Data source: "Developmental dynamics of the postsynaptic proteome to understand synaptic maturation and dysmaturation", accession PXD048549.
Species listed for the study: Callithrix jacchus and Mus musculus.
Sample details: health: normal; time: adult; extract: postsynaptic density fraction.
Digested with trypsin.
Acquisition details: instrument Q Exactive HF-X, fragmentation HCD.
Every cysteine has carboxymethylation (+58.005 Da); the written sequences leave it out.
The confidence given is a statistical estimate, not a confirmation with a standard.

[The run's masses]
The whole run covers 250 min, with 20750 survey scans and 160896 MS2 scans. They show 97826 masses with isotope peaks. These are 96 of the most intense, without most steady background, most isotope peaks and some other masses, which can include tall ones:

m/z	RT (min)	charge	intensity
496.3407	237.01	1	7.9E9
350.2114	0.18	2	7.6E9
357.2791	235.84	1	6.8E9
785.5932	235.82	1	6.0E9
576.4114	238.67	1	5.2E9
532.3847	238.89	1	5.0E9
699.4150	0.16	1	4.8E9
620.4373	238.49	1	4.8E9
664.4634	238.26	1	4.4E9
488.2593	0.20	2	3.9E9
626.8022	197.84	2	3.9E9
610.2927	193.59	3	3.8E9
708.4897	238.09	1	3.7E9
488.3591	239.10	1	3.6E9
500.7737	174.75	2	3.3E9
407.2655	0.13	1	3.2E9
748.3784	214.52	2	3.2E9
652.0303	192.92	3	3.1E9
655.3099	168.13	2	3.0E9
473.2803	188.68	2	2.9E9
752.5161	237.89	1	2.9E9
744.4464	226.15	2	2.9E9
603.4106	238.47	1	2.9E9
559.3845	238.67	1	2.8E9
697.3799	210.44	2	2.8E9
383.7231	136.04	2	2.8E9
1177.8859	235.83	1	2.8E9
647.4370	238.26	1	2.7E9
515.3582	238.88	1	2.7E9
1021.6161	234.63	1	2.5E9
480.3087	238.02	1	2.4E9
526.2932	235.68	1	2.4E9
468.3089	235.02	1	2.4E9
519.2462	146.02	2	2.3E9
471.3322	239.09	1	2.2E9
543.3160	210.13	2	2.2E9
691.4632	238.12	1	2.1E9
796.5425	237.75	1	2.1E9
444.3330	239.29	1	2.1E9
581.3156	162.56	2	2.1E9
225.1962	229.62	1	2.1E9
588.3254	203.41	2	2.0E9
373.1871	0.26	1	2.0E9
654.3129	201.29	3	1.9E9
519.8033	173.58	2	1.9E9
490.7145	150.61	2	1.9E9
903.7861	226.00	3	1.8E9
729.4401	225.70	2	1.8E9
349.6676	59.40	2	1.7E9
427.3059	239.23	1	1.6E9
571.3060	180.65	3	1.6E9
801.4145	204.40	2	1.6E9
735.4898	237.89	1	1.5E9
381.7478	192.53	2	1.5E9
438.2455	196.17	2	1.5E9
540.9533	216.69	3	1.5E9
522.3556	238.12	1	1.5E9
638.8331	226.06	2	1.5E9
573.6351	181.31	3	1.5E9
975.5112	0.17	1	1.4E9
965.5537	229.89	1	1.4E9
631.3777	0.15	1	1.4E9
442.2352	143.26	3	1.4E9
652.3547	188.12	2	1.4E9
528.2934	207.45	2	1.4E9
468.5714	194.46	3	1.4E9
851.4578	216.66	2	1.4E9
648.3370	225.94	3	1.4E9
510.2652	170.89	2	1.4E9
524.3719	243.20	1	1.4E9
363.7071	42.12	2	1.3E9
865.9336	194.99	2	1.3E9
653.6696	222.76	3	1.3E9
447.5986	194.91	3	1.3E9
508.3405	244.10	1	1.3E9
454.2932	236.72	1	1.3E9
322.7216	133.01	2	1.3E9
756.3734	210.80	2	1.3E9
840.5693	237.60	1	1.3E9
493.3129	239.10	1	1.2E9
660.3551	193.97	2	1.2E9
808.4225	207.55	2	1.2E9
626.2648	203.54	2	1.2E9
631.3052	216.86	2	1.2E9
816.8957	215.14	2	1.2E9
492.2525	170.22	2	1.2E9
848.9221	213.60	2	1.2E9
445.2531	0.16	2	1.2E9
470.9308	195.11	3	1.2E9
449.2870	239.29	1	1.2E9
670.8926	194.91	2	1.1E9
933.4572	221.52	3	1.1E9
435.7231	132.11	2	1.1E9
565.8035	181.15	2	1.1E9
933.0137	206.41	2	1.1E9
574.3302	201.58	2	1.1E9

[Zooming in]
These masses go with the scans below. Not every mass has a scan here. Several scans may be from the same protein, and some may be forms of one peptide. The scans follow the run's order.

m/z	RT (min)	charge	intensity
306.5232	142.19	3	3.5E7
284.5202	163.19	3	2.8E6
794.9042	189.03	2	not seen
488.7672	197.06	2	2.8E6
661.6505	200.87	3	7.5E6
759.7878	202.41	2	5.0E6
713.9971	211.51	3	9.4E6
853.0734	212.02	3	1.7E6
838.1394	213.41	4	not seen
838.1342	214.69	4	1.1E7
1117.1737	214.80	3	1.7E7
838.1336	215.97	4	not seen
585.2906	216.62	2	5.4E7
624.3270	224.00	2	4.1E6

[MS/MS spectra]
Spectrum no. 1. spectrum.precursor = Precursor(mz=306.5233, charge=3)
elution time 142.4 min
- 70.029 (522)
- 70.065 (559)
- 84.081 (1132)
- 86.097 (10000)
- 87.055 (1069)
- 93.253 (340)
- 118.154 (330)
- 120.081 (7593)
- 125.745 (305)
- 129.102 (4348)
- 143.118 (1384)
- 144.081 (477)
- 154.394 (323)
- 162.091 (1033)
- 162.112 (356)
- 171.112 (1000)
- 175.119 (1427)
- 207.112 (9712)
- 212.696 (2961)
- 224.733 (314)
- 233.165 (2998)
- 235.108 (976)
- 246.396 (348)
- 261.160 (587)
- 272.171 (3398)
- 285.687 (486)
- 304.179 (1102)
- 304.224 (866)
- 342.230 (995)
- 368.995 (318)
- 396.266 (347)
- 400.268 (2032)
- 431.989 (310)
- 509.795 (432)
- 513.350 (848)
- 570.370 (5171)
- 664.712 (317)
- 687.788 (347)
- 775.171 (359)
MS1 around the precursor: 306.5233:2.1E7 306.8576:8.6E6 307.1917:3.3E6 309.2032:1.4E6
Marked peaks:
175.12	y1 +R
272.17	y2 +P
400.27	y3 +K
513.35	y4 +L
570.37	y5 +G
285.69	y5²⁺
342.23	y6²⁺ +L
235.11	b2 +SF
207.11	a2
143.12	LG-CO internal
171.11	LG internal
233.17	FL-CO internal
261.16	FL internal
70.07	immonium P
84.08	immonium K-NH3
86.10	immonium L/I
120.08	immonium F
Best candidate: SFLGLKPR (0.99)
Source protein: SH3 domain-binding glutamic acid-rich-like protein (SH3BGRL2, U3BEF5)

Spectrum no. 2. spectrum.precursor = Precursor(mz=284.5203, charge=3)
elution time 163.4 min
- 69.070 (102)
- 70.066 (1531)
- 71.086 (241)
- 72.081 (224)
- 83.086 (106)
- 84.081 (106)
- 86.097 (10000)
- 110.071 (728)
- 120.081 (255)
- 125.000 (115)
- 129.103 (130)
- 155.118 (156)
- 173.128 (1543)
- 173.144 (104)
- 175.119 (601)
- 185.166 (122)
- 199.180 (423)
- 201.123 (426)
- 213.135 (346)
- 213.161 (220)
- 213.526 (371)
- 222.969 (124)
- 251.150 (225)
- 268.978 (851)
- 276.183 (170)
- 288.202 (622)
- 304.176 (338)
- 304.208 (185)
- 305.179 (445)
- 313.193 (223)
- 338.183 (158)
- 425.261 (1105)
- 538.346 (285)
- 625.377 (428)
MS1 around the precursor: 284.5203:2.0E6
Marked peaks:
175.12	y1 +R
288.20	y2 +L
425.26	y3 +H
213.14	y3²⁺
538.35	y4 +L
625.38	y5 +S
313.19	y5²⁺
199.18	a2
173.13	LS-CO internal
201.12	LS internal
251.15	LH internal
338.18	SLH internal
86.10	immonium L/I
110.07	immonium H
Best candidate: LLSLHLR (0.99)
Source protein: Leucine rich repeat transmembrane neuronal 3 (LRRTM3, U3DJN0)

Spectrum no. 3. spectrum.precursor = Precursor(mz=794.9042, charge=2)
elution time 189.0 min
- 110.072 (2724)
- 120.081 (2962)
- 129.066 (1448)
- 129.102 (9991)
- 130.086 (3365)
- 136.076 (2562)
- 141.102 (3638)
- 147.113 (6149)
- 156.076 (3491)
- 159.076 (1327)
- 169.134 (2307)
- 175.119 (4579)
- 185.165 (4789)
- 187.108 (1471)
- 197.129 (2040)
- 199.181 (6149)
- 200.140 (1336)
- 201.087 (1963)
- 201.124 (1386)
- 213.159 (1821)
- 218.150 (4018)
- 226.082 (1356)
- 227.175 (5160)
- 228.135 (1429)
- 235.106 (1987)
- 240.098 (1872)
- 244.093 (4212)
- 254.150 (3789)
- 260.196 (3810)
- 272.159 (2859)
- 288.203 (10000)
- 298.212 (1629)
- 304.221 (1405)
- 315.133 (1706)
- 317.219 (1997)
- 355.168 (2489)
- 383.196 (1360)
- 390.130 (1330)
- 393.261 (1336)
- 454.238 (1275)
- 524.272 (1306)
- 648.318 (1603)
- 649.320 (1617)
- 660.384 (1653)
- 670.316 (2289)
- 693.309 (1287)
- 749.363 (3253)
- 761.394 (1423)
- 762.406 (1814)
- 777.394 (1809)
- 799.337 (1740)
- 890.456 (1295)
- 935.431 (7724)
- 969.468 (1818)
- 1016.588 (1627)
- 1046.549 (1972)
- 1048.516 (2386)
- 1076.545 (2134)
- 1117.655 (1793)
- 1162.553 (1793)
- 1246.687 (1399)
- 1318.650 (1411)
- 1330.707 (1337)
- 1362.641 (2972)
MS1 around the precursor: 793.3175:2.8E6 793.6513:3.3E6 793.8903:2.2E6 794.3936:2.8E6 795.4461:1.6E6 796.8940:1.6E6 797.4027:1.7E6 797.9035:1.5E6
Marked peaks:
147.11	y1 +K
749.36	y7
935.43	y9 +GE
1048.52	y10 +L
1162.55	y11 +N
1362.64	y13 +AE
227.18	b2 +IL
298.21	b3 +A
129.10	y1-H2O
130.09	y1-NH3
524.27	b5-NH3
199.18	a2
226.08	GEG-H2O internal
244.09	GEG internal
Best candidate: ILAENLGEGTEDLSK (0.98)
Source protein: Vacuolar protein sorting-associated protein 13C isoform 2A (VPS13C, U3CU27)

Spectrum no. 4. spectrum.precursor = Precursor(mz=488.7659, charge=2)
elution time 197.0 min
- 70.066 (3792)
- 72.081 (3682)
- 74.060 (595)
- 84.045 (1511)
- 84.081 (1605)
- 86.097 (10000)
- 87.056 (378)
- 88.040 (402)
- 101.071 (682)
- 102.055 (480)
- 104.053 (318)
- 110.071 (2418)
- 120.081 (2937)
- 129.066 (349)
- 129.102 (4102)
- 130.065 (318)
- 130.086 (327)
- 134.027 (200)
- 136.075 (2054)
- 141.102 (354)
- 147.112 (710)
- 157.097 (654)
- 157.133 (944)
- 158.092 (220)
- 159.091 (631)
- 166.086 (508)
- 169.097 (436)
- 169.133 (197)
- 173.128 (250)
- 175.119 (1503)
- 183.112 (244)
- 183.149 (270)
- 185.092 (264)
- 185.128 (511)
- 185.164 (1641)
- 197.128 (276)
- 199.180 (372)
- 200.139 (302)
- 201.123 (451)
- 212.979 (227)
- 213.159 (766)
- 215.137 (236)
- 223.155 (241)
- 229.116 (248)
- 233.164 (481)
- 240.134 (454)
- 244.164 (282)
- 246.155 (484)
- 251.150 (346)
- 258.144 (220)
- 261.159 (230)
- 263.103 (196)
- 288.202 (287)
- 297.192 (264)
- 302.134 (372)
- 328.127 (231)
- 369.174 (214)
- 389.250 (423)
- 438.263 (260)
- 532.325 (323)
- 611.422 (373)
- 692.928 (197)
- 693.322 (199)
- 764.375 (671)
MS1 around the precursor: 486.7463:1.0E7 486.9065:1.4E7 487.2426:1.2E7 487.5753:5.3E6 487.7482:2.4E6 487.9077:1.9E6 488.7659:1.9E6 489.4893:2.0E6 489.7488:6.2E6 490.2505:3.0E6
Marked peaks:
175.12	y1 +R
288.20	y2 +L
532.33	y4 +PF
764.38	y6 +AC
213.16	b2 +VL
158.09	y1-NH3
185.16	a2
157.13	LA-CO internal
185.13	LA internal
233.16	FL-CO internal
261.16	FL internal
70.07	immonium P
72.08	immonium V
86.10	immonium L/I
120.08	immonium F
Best candidate: VLACPFLR (0.75); else other (0.25)
Source protein: Vacuolar protein sorting-associated protein 13C isoform 2A (VPS13C, U3CU27), if the peptide is right

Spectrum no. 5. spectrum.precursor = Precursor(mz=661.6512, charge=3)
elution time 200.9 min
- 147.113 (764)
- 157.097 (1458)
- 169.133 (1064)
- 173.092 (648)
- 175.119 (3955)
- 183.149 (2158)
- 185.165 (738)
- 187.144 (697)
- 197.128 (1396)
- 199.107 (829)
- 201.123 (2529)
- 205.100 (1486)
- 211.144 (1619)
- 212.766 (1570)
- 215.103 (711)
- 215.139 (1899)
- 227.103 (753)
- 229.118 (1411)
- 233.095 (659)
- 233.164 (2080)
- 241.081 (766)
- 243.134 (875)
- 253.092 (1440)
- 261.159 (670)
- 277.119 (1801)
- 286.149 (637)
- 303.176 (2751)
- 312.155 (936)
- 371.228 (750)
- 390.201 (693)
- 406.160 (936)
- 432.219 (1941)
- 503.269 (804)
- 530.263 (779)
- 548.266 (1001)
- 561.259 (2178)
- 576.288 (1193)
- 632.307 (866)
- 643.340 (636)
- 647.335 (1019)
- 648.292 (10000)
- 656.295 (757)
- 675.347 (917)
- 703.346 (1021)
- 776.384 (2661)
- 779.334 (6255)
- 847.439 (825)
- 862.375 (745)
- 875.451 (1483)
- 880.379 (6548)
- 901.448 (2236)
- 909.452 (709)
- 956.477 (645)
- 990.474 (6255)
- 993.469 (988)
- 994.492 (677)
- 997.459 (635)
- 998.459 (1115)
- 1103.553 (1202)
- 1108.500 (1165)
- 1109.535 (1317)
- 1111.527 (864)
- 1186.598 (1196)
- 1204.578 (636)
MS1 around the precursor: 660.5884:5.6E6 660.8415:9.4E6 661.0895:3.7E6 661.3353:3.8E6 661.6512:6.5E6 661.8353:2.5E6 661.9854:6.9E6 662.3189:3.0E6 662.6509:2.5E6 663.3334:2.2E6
Marked peaks:
175.12	y1 +R
303.18	y2 +Q
432.22	y3 +E
561.26	y4 +E
648.29	y5 +S
779.33	y6 +M
880.38	y7 +T
993.47	y8 +I
1108.50	y9 +D
371.23	b3 +KIE
647.34	b5 +FE
776.38	b6 +E
875.45	b7 +V
990.47	b8 +D
1103.55	b9 +I
286.15	y2-NH3
862.38	y7-H2O
1186.60	b10-H2O
187.14	IT-CO internal
197.13	IT-H2O internal
201.12	EV-CO internal
205.10	TM-CO internal
215.10	VD internal
215.14	IT internal
229.12	EV internal
233.10	TM internal
243.13	IE internal
277.12	EF internal
390.20	IEF internal
406.16	EFE internal
Best candidate: KIEFEEVDITMSEEQR (0.99)
Source protein: SH3 domain-binding glutamic acid-rich-like protein (SH3BGRL2, U3BEF5)

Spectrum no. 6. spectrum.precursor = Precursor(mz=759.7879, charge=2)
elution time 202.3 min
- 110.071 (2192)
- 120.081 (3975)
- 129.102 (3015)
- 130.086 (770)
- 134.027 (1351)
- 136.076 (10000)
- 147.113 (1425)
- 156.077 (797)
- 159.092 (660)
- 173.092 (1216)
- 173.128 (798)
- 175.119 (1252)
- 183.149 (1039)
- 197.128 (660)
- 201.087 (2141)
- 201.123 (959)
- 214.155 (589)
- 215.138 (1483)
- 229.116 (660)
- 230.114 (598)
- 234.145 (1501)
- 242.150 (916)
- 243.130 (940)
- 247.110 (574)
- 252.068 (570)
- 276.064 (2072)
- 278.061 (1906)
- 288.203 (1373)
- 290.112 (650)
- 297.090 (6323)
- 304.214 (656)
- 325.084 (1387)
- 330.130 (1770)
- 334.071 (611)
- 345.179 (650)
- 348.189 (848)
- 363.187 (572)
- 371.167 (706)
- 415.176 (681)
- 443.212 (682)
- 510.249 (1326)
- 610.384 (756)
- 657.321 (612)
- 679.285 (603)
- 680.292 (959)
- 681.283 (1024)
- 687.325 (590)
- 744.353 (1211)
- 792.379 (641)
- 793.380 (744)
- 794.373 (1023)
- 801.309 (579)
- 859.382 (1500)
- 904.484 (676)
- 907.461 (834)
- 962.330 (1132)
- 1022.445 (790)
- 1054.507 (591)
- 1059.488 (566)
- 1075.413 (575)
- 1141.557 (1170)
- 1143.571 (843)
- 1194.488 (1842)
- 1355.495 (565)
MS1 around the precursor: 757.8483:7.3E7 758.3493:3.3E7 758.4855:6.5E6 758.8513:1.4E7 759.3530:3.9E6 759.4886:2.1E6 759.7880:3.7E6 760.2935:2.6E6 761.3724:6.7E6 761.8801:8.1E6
Marked peaks:
147.11	y1 +K
234.15	y2 +S
363.19	y3 +E
510.25	y4 +F
657.32	y5 +F
744.35	y6 +S
859.38	y7 +D
1022.45	y8 +Y
1194.49	y10 +GD
1355.50	y11 +C
325.08	b2 +YC
129.10	y1-H2O
130.09	y1-NH3
345.18	y3-H2O
297.09	a2
334.07	CGD internal
120.08	immonium F
136.08	immonium Y
Best candidate: YCGDYDSFFESK (0.99)
Source protein: SH3 domain-binding glutamic acid-rich-like protein (SH3BGRL2, U3BEF5)

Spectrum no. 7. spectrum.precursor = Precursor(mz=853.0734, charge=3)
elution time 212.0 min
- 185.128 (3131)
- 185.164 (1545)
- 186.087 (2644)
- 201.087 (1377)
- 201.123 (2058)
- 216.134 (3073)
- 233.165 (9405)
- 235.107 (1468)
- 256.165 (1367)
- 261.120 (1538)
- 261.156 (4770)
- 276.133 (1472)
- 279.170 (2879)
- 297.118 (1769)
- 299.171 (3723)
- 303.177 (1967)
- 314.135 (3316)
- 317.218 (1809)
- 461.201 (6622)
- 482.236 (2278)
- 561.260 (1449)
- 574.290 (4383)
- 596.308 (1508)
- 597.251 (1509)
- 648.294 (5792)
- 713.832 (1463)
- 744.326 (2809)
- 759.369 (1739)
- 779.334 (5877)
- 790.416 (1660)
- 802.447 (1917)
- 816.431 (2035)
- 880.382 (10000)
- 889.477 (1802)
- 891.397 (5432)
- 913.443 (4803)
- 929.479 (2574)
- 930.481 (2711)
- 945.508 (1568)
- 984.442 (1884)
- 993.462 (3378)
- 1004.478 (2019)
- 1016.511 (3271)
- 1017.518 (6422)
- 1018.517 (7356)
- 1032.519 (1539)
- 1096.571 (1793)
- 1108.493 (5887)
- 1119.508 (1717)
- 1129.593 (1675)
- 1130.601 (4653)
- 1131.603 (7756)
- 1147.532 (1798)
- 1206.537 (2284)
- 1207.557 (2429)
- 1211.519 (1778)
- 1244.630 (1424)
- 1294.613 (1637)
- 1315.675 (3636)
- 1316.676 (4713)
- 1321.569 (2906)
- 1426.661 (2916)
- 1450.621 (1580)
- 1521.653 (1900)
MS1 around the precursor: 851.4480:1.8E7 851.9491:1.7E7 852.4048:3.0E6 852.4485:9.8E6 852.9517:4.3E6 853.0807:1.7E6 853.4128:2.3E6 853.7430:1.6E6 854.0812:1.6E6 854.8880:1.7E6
Relative to scan 5, this peptide measures about 574.27 Da heavier. Recurring here: that scan's y2, y4, y5, y6, y7, y8 and y9. Moved by the same mass: scan 5's b3 to 945.51 (b8 here).
Marked peaks:
303.18	y2 +QR
561.26	y4 +EE
648.29	y5 +S
779.33	y6 +M
880.38	y7 +T
993.46	y8 +I
1108.49	y9 +D
1207.56	y10 +V
261.16	b2 +FL
945.51	b8
1119.51	b19-NH3²⁺
233.17	a2
Best candidate: FLEANKIEFEEVDITMSEEQR (0.99)
Source protein: SH3 domain-binding glutamic acid-rich-like protein (SH3BGRL2, U3BEF5)

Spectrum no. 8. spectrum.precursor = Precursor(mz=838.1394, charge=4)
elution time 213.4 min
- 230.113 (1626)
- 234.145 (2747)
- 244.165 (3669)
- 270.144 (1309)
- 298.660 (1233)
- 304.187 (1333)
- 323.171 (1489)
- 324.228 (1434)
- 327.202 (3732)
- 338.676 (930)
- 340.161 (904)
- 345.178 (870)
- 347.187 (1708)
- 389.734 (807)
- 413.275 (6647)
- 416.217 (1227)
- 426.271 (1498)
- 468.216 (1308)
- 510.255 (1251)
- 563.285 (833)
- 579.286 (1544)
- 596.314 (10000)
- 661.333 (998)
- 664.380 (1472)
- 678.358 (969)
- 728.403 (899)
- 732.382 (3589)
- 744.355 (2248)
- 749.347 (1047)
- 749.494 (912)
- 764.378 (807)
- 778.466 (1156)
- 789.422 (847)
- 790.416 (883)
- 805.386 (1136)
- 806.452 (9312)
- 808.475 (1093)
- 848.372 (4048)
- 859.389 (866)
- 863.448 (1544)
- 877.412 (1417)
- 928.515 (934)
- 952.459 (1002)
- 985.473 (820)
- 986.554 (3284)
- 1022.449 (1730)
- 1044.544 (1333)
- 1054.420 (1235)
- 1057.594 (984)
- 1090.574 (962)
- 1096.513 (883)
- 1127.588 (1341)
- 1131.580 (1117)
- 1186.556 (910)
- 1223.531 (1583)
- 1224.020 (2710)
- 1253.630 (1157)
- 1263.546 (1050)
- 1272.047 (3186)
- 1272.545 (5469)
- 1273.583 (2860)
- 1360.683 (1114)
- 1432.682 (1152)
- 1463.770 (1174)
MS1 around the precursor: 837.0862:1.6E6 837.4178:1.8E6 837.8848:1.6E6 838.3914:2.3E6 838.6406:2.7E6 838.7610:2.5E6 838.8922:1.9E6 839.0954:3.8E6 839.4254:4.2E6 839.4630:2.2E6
Marked peaks:
234.15	y2 +SK
510.26	y4 +FE
744.36	y6 +SF
859.39	y7 +D
1022.45	y8 +Y
1054.42	y17²⁺
1272.05	y21²⁺
848.37	y21³⁺
596.31	b6
298.66	b6²⁺
347.19	b7²⁺ +P
806.45	b8 +L
345.18	y3-H2O
579.29	b6-NH3
338.68	b7-NH3²⁺
789.42	b8-NH3
323.17	PPQ internal
1272.55	y21²⁺ M+1
Best candidate: KPAQGNPLPPQIFNGDRYCGDYDSFFESK at M+1 (0.90)
Source protein: SH3 domain-binding glutamic acid-rich-like protein (SH3BGRL2, U3BEF5)

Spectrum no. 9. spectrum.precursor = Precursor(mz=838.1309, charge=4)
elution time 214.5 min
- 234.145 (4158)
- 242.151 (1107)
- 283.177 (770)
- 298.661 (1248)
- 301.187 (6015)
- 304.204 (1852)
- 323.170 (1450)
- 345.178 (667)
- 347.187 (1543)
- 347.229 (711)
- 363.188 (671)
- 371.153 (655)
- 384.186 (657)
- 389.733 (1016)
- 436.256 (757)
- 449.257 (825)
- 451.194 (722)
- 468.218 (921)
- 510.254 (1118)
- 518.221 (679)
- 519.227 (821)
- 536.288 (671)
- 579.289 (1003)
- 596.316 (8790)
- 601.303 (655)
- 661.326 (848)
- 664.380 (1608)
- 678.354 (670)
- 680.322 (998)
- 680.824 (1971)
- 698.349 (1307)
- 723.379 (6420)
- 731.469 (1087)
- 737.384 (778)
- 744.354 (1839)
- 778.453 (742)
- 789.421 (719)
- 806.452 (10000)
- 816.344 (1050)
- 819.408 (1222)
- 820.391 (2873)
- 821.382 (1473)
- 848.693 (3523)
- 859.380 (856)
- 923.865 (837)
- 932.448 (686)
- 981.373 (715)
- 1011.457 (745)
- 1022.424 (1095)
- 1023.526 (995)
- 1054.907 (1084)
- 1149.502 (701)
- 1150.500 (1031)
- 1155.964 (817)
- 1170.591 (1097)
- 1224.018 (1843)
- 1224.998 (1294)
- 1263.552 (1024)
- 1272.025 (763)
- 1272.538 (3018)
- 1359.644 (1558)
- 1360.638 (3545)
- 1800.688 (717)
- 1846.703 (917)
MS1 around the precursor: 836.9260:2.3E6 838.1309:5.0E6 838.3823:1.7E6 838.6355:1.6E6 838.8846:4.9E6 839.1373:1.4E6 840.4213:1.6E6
Against scan 6, this peptide measures about 1830.93 Da heavier. Recurring here: scan 6's y2, y3, y4, y6 and y7.
Marked peaks:
234.15	y2 +SK
363.19	y3 +E
510.25	y4 +F
744.35	y6 +SF
859.38	y7 +D
1846.70	y15
923.87	y15²⁺
981.37	y16²⁺ +N[Deamidated]
1054.91	y17²⁺ +F
1224.02	y20²⁺ +PQI
816.34	y20³⁺
1272.54	y21²⁺ +P
848.69	y21³⁺
596.32	b6
298.66	b6²⁺
347.19	b7²⁺ +P
806.45	b8 +L
345.18	y3-H2O
579.29	b6-NH3
789.42	b8-NH3
778.45	a8
242.15	QI internal
323.17	PPQ internal
436.26	LPPQ internal
468.22	PAQGN internal
698.35	PPQIFN[Deamidated] internal
Best candidate: KPAQGNPLPPQIFN[Deamidated]GDRYCGDYDSFFESK (0.90)
Source protein: SH3 domain-binding glutamic acid-rich-like protein (SH3BGRL2, U3BEF5)

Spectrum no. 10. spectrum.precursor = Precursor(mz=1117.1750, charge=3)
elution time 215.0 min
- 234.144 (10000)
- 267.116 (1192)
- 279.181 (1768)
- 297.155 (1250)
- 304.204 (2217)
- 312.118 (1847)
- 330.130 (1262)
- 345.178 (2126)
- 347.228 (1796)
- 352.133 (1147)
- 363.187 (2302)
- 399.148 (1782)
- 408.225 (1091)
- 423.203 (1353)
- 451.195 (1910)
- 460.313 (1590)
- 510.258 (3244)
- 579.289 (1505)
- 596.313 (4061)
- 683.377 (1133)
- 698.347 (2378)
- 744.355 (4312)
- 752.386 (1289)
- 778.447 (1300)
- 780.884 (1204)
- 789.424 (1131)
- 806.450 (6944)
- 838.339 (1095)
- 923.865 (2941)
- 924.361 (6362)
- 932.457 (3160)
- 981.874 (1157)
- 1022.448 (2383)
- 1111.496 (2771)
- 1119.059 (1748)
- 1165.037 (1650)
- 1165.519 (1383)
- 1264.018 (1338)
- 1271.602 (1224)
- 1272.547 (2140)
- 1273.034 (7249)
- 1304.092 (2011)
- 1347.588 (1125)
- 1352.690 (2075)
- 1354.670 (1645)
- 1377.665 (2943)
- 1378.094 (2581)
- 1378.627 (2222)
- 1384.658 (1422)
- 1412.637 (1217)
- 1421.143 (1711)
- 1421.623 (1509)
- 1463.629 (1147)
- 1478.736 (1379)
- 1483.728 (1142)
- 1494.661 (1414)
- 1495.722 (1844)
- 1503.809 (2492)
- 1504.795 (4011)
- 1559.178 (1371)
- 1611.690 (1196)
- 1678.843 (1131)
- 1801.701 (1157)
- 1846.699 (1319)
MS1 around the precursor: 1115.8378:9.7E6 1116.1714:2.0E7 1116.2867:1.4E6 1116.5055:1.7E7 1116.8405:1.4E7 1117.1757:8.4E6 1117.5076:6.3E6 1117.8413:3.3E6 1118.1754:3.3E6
Same neutral mass as scan 9, in a different charge state and at about the same time. The peaks in common include that scan's b8, y2, y3, y4, y6, y15, y15²⁺ and y21²⁺.
Marked peaks:
234.14	y2 +SK
363.19	y3 +E
510.26	y4 +F
744.36	y6 +SF
1022.45	y8 +YD
1846.70	y15
923.87	y15²⁺
1272.55	y21²⁺
596.31	b6
806.45	b8 +PL
1503.81	b14
345.18	y3-H2O
1264.02	y21-NH3²⁺
279.18	b3-H2O
408.23	b4-NH3
579.29	b6-NH3
789.42	b8-NH3
1111.50	precursor-NH3³⁺
297.16	PAQ internal
698.35	PPQIFN[Deamidated] internal
924.36	y15²⁺ M+1
Best candidate: KPAQGNPLPPQIFN[Deamidated]GDRYCGDYDSFFESK (0.90)
Source protein: SH3 domain-binding glutamic acid-rich-like protein (SH3BGRL2, U3BEF5)

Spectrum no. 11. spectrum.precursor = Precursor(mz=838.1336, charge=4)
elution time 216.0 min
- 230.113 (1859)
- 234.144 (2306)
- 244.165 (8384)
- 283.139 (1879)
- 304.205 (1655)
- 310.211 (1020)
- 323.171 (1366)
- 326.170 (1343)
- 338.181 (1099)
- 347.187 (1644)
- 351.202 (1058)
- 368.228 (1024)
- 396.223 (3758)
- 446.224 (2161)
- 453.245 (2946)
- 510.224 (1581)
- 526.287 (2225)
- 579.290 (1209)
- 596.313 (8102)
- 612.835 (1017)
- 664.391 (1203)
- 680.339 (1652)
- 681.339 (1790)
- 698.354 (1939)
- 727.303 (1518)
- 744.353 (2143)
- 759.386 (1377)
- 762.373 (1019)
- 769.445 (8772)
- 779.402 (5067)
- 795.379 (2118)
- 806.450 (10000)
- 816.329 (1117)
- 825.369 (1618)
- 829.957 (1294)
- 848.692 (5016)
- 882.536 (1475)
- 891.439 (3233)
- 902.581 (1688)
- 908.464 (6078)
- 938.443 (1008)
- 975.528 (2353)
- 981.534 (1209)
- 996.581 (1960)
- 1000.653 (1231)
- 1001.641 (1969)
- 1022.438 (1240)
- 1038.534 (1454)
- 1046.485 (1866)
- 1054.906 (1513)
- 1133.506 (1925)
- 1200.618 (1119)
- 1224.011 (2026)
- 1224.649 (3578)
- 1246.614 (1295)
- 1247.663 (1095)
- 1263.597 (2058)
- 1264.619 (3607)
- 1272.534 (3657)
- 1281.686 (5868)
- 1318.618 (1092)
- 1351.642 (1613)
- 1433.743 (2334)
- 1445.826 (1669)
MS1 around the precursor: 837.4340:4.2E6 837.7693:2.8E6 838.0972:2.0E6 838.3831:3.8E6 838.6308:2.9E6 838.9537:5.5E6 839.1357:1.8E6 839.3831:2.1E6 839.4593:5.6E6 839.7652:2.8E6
Same neutral mass as scan 10, in a different charge state. Shared peaks include scan 10's b6, b8, y2, y6, y8 and y21²⁺.
Marked peaks:
234.14	y2 +SK
744.35	y6
1022.44	y8 +YD
1054.91	y17²⁺
1224.01	y20²⁺ +PQI
1272.53	y21²⁺ +P
848.69	y21³⁺
596.31	b6
347.19	b7²⁺ +P
806.45	b8 +L
579.29	b6-NH3
338.18	b7-H2O²⁺
612.84	b12-NH3²⁺
323.17	PPQ internal
698.35	PPQIFN[Deamidated] internal
Best candidate: KPAQGNPLPPQIFN[Deamidated]GDRYCGDYDSFFESK (0.80); else other (0.20)
Source protein: SH3 domain-binding glutamic acid-rich-like protein (SH3BGRL2, U3BEF5), if the peptide is right

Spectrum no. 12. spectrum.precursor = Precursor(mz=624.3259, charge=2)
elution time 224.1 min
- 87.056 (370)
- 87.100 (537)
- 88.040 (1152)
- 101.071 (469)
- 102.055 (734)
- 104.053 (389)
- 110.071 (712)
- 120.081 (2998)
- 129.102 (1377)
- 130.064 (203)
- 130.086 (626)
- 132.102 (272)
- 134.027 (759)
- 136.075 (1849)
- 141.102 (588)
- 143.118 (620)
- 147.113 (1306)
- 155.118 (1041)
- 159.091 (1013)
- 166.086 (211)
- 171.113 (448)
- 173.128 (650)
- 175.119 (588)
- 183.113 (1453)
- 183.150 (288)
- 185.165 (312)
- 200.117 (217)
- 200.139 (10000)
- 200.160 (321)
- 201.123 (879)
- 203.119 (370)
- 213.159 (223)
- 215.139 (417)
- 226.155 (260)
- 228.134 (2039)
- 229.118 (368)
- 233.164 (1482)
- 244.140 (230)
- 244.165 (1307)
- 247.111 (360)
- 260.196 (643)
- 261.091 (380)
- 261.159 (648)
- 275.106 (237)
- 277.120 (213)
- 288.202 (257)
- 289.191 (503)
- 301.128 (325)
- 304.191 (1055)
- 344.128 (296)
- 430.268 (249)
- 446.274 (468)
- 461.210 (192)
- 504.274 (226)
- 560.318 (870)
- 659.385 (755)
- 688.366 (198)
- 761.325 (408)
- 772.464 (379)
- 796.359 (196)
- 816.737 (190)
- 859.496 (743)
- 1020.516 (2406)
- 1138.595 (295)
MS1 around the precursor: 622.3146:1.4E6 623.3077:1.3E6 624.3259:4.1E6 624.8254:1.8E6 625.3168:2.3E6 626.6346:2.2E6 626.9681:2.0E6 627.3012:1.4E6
Marked peaks:
147.11	y1 +K
260.20	y2 +L
446.27	y3 +W
560.32	y4 +N
659.39	y5 +V
772.46	y6 +L
859.50	y7 +S
1020.52	y8 +C
228.13	b2 +NI
129.10	y1-H2O
130.09	y1-NH3
87.06	a1
200.14	a2
173.13	SL-CO internal
183.11	SL-H2O internal
185.17	LV-CO internal
201.12	SL internal
213.16	LV internal
247.11	IC-CO internal
275.11	IC internal
301.13	NW internal
159.09	immonium W
Best candidate: NICSLVNWLK (0.99)
Source protein: Leucine rich repeat transmembrane neuronal 3 (LRRTM3, U3DJN0)

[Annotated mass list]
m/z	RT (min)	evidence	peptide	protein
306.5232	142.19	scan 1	SFLGLKPR	SH3BGRL2
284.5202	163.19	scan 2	LLSLHLR	LRRTM3
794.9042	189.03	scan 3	ILAENLGEGTEDLSK	VPS13C
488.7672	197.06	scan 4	VLACPFLR (uncertain)	VPS13C, if the peptide is right
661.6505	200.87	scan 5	KIEFEEVDITMSEEQR	SH3BGRL2
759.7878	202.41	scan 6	YCGDYDSFFESK	SH3BGRL2
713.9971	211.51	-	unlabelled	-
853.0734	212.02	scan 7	FLEANKIEFEEVDITMSEEQR	SH3BGRL2
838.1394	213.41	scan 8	KPAQGNPLPPQIFNGDRYCGDYDSFFESK at M+1	SH3BGRL2
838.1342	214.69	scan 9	KPAQGNPLPPQIFN[Deamidated]GDRYCGDYDSFFESK	SH3BGRL2
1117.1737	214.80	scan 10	KPAQGNPLPPQIFN[Deamidated]GDRYCGDYDSFFESK	SH3BGRL2
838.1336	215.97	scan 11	KPAQGNPLPPQIFN[Deamidated]GDRYCGDYDSFFESK (uncertain)	SH3BGRL2, if the peptide is right
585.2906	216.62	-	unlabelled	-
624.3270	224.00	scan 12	NICSLVNWLK	LRRTM3

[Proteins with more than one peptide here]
- Scans 1, 5, 6, 7, 8, 9 and 10: 5 peptides of SH3 domain-binding glutamic acid-rich-like protein (SH3BGRL2, U3BEF5). These scans cover residues 26-46, 58-86 and 93-100 of its 108 residues. Scan 11 may belong here too.
- Scans 2 and 12: 2 peptides of Leucine rich repeat transmembrane neuronal 3 (LRRTM3, U3DJN0). These scans cover residues 159-165 and 319-328 of its 581 residues.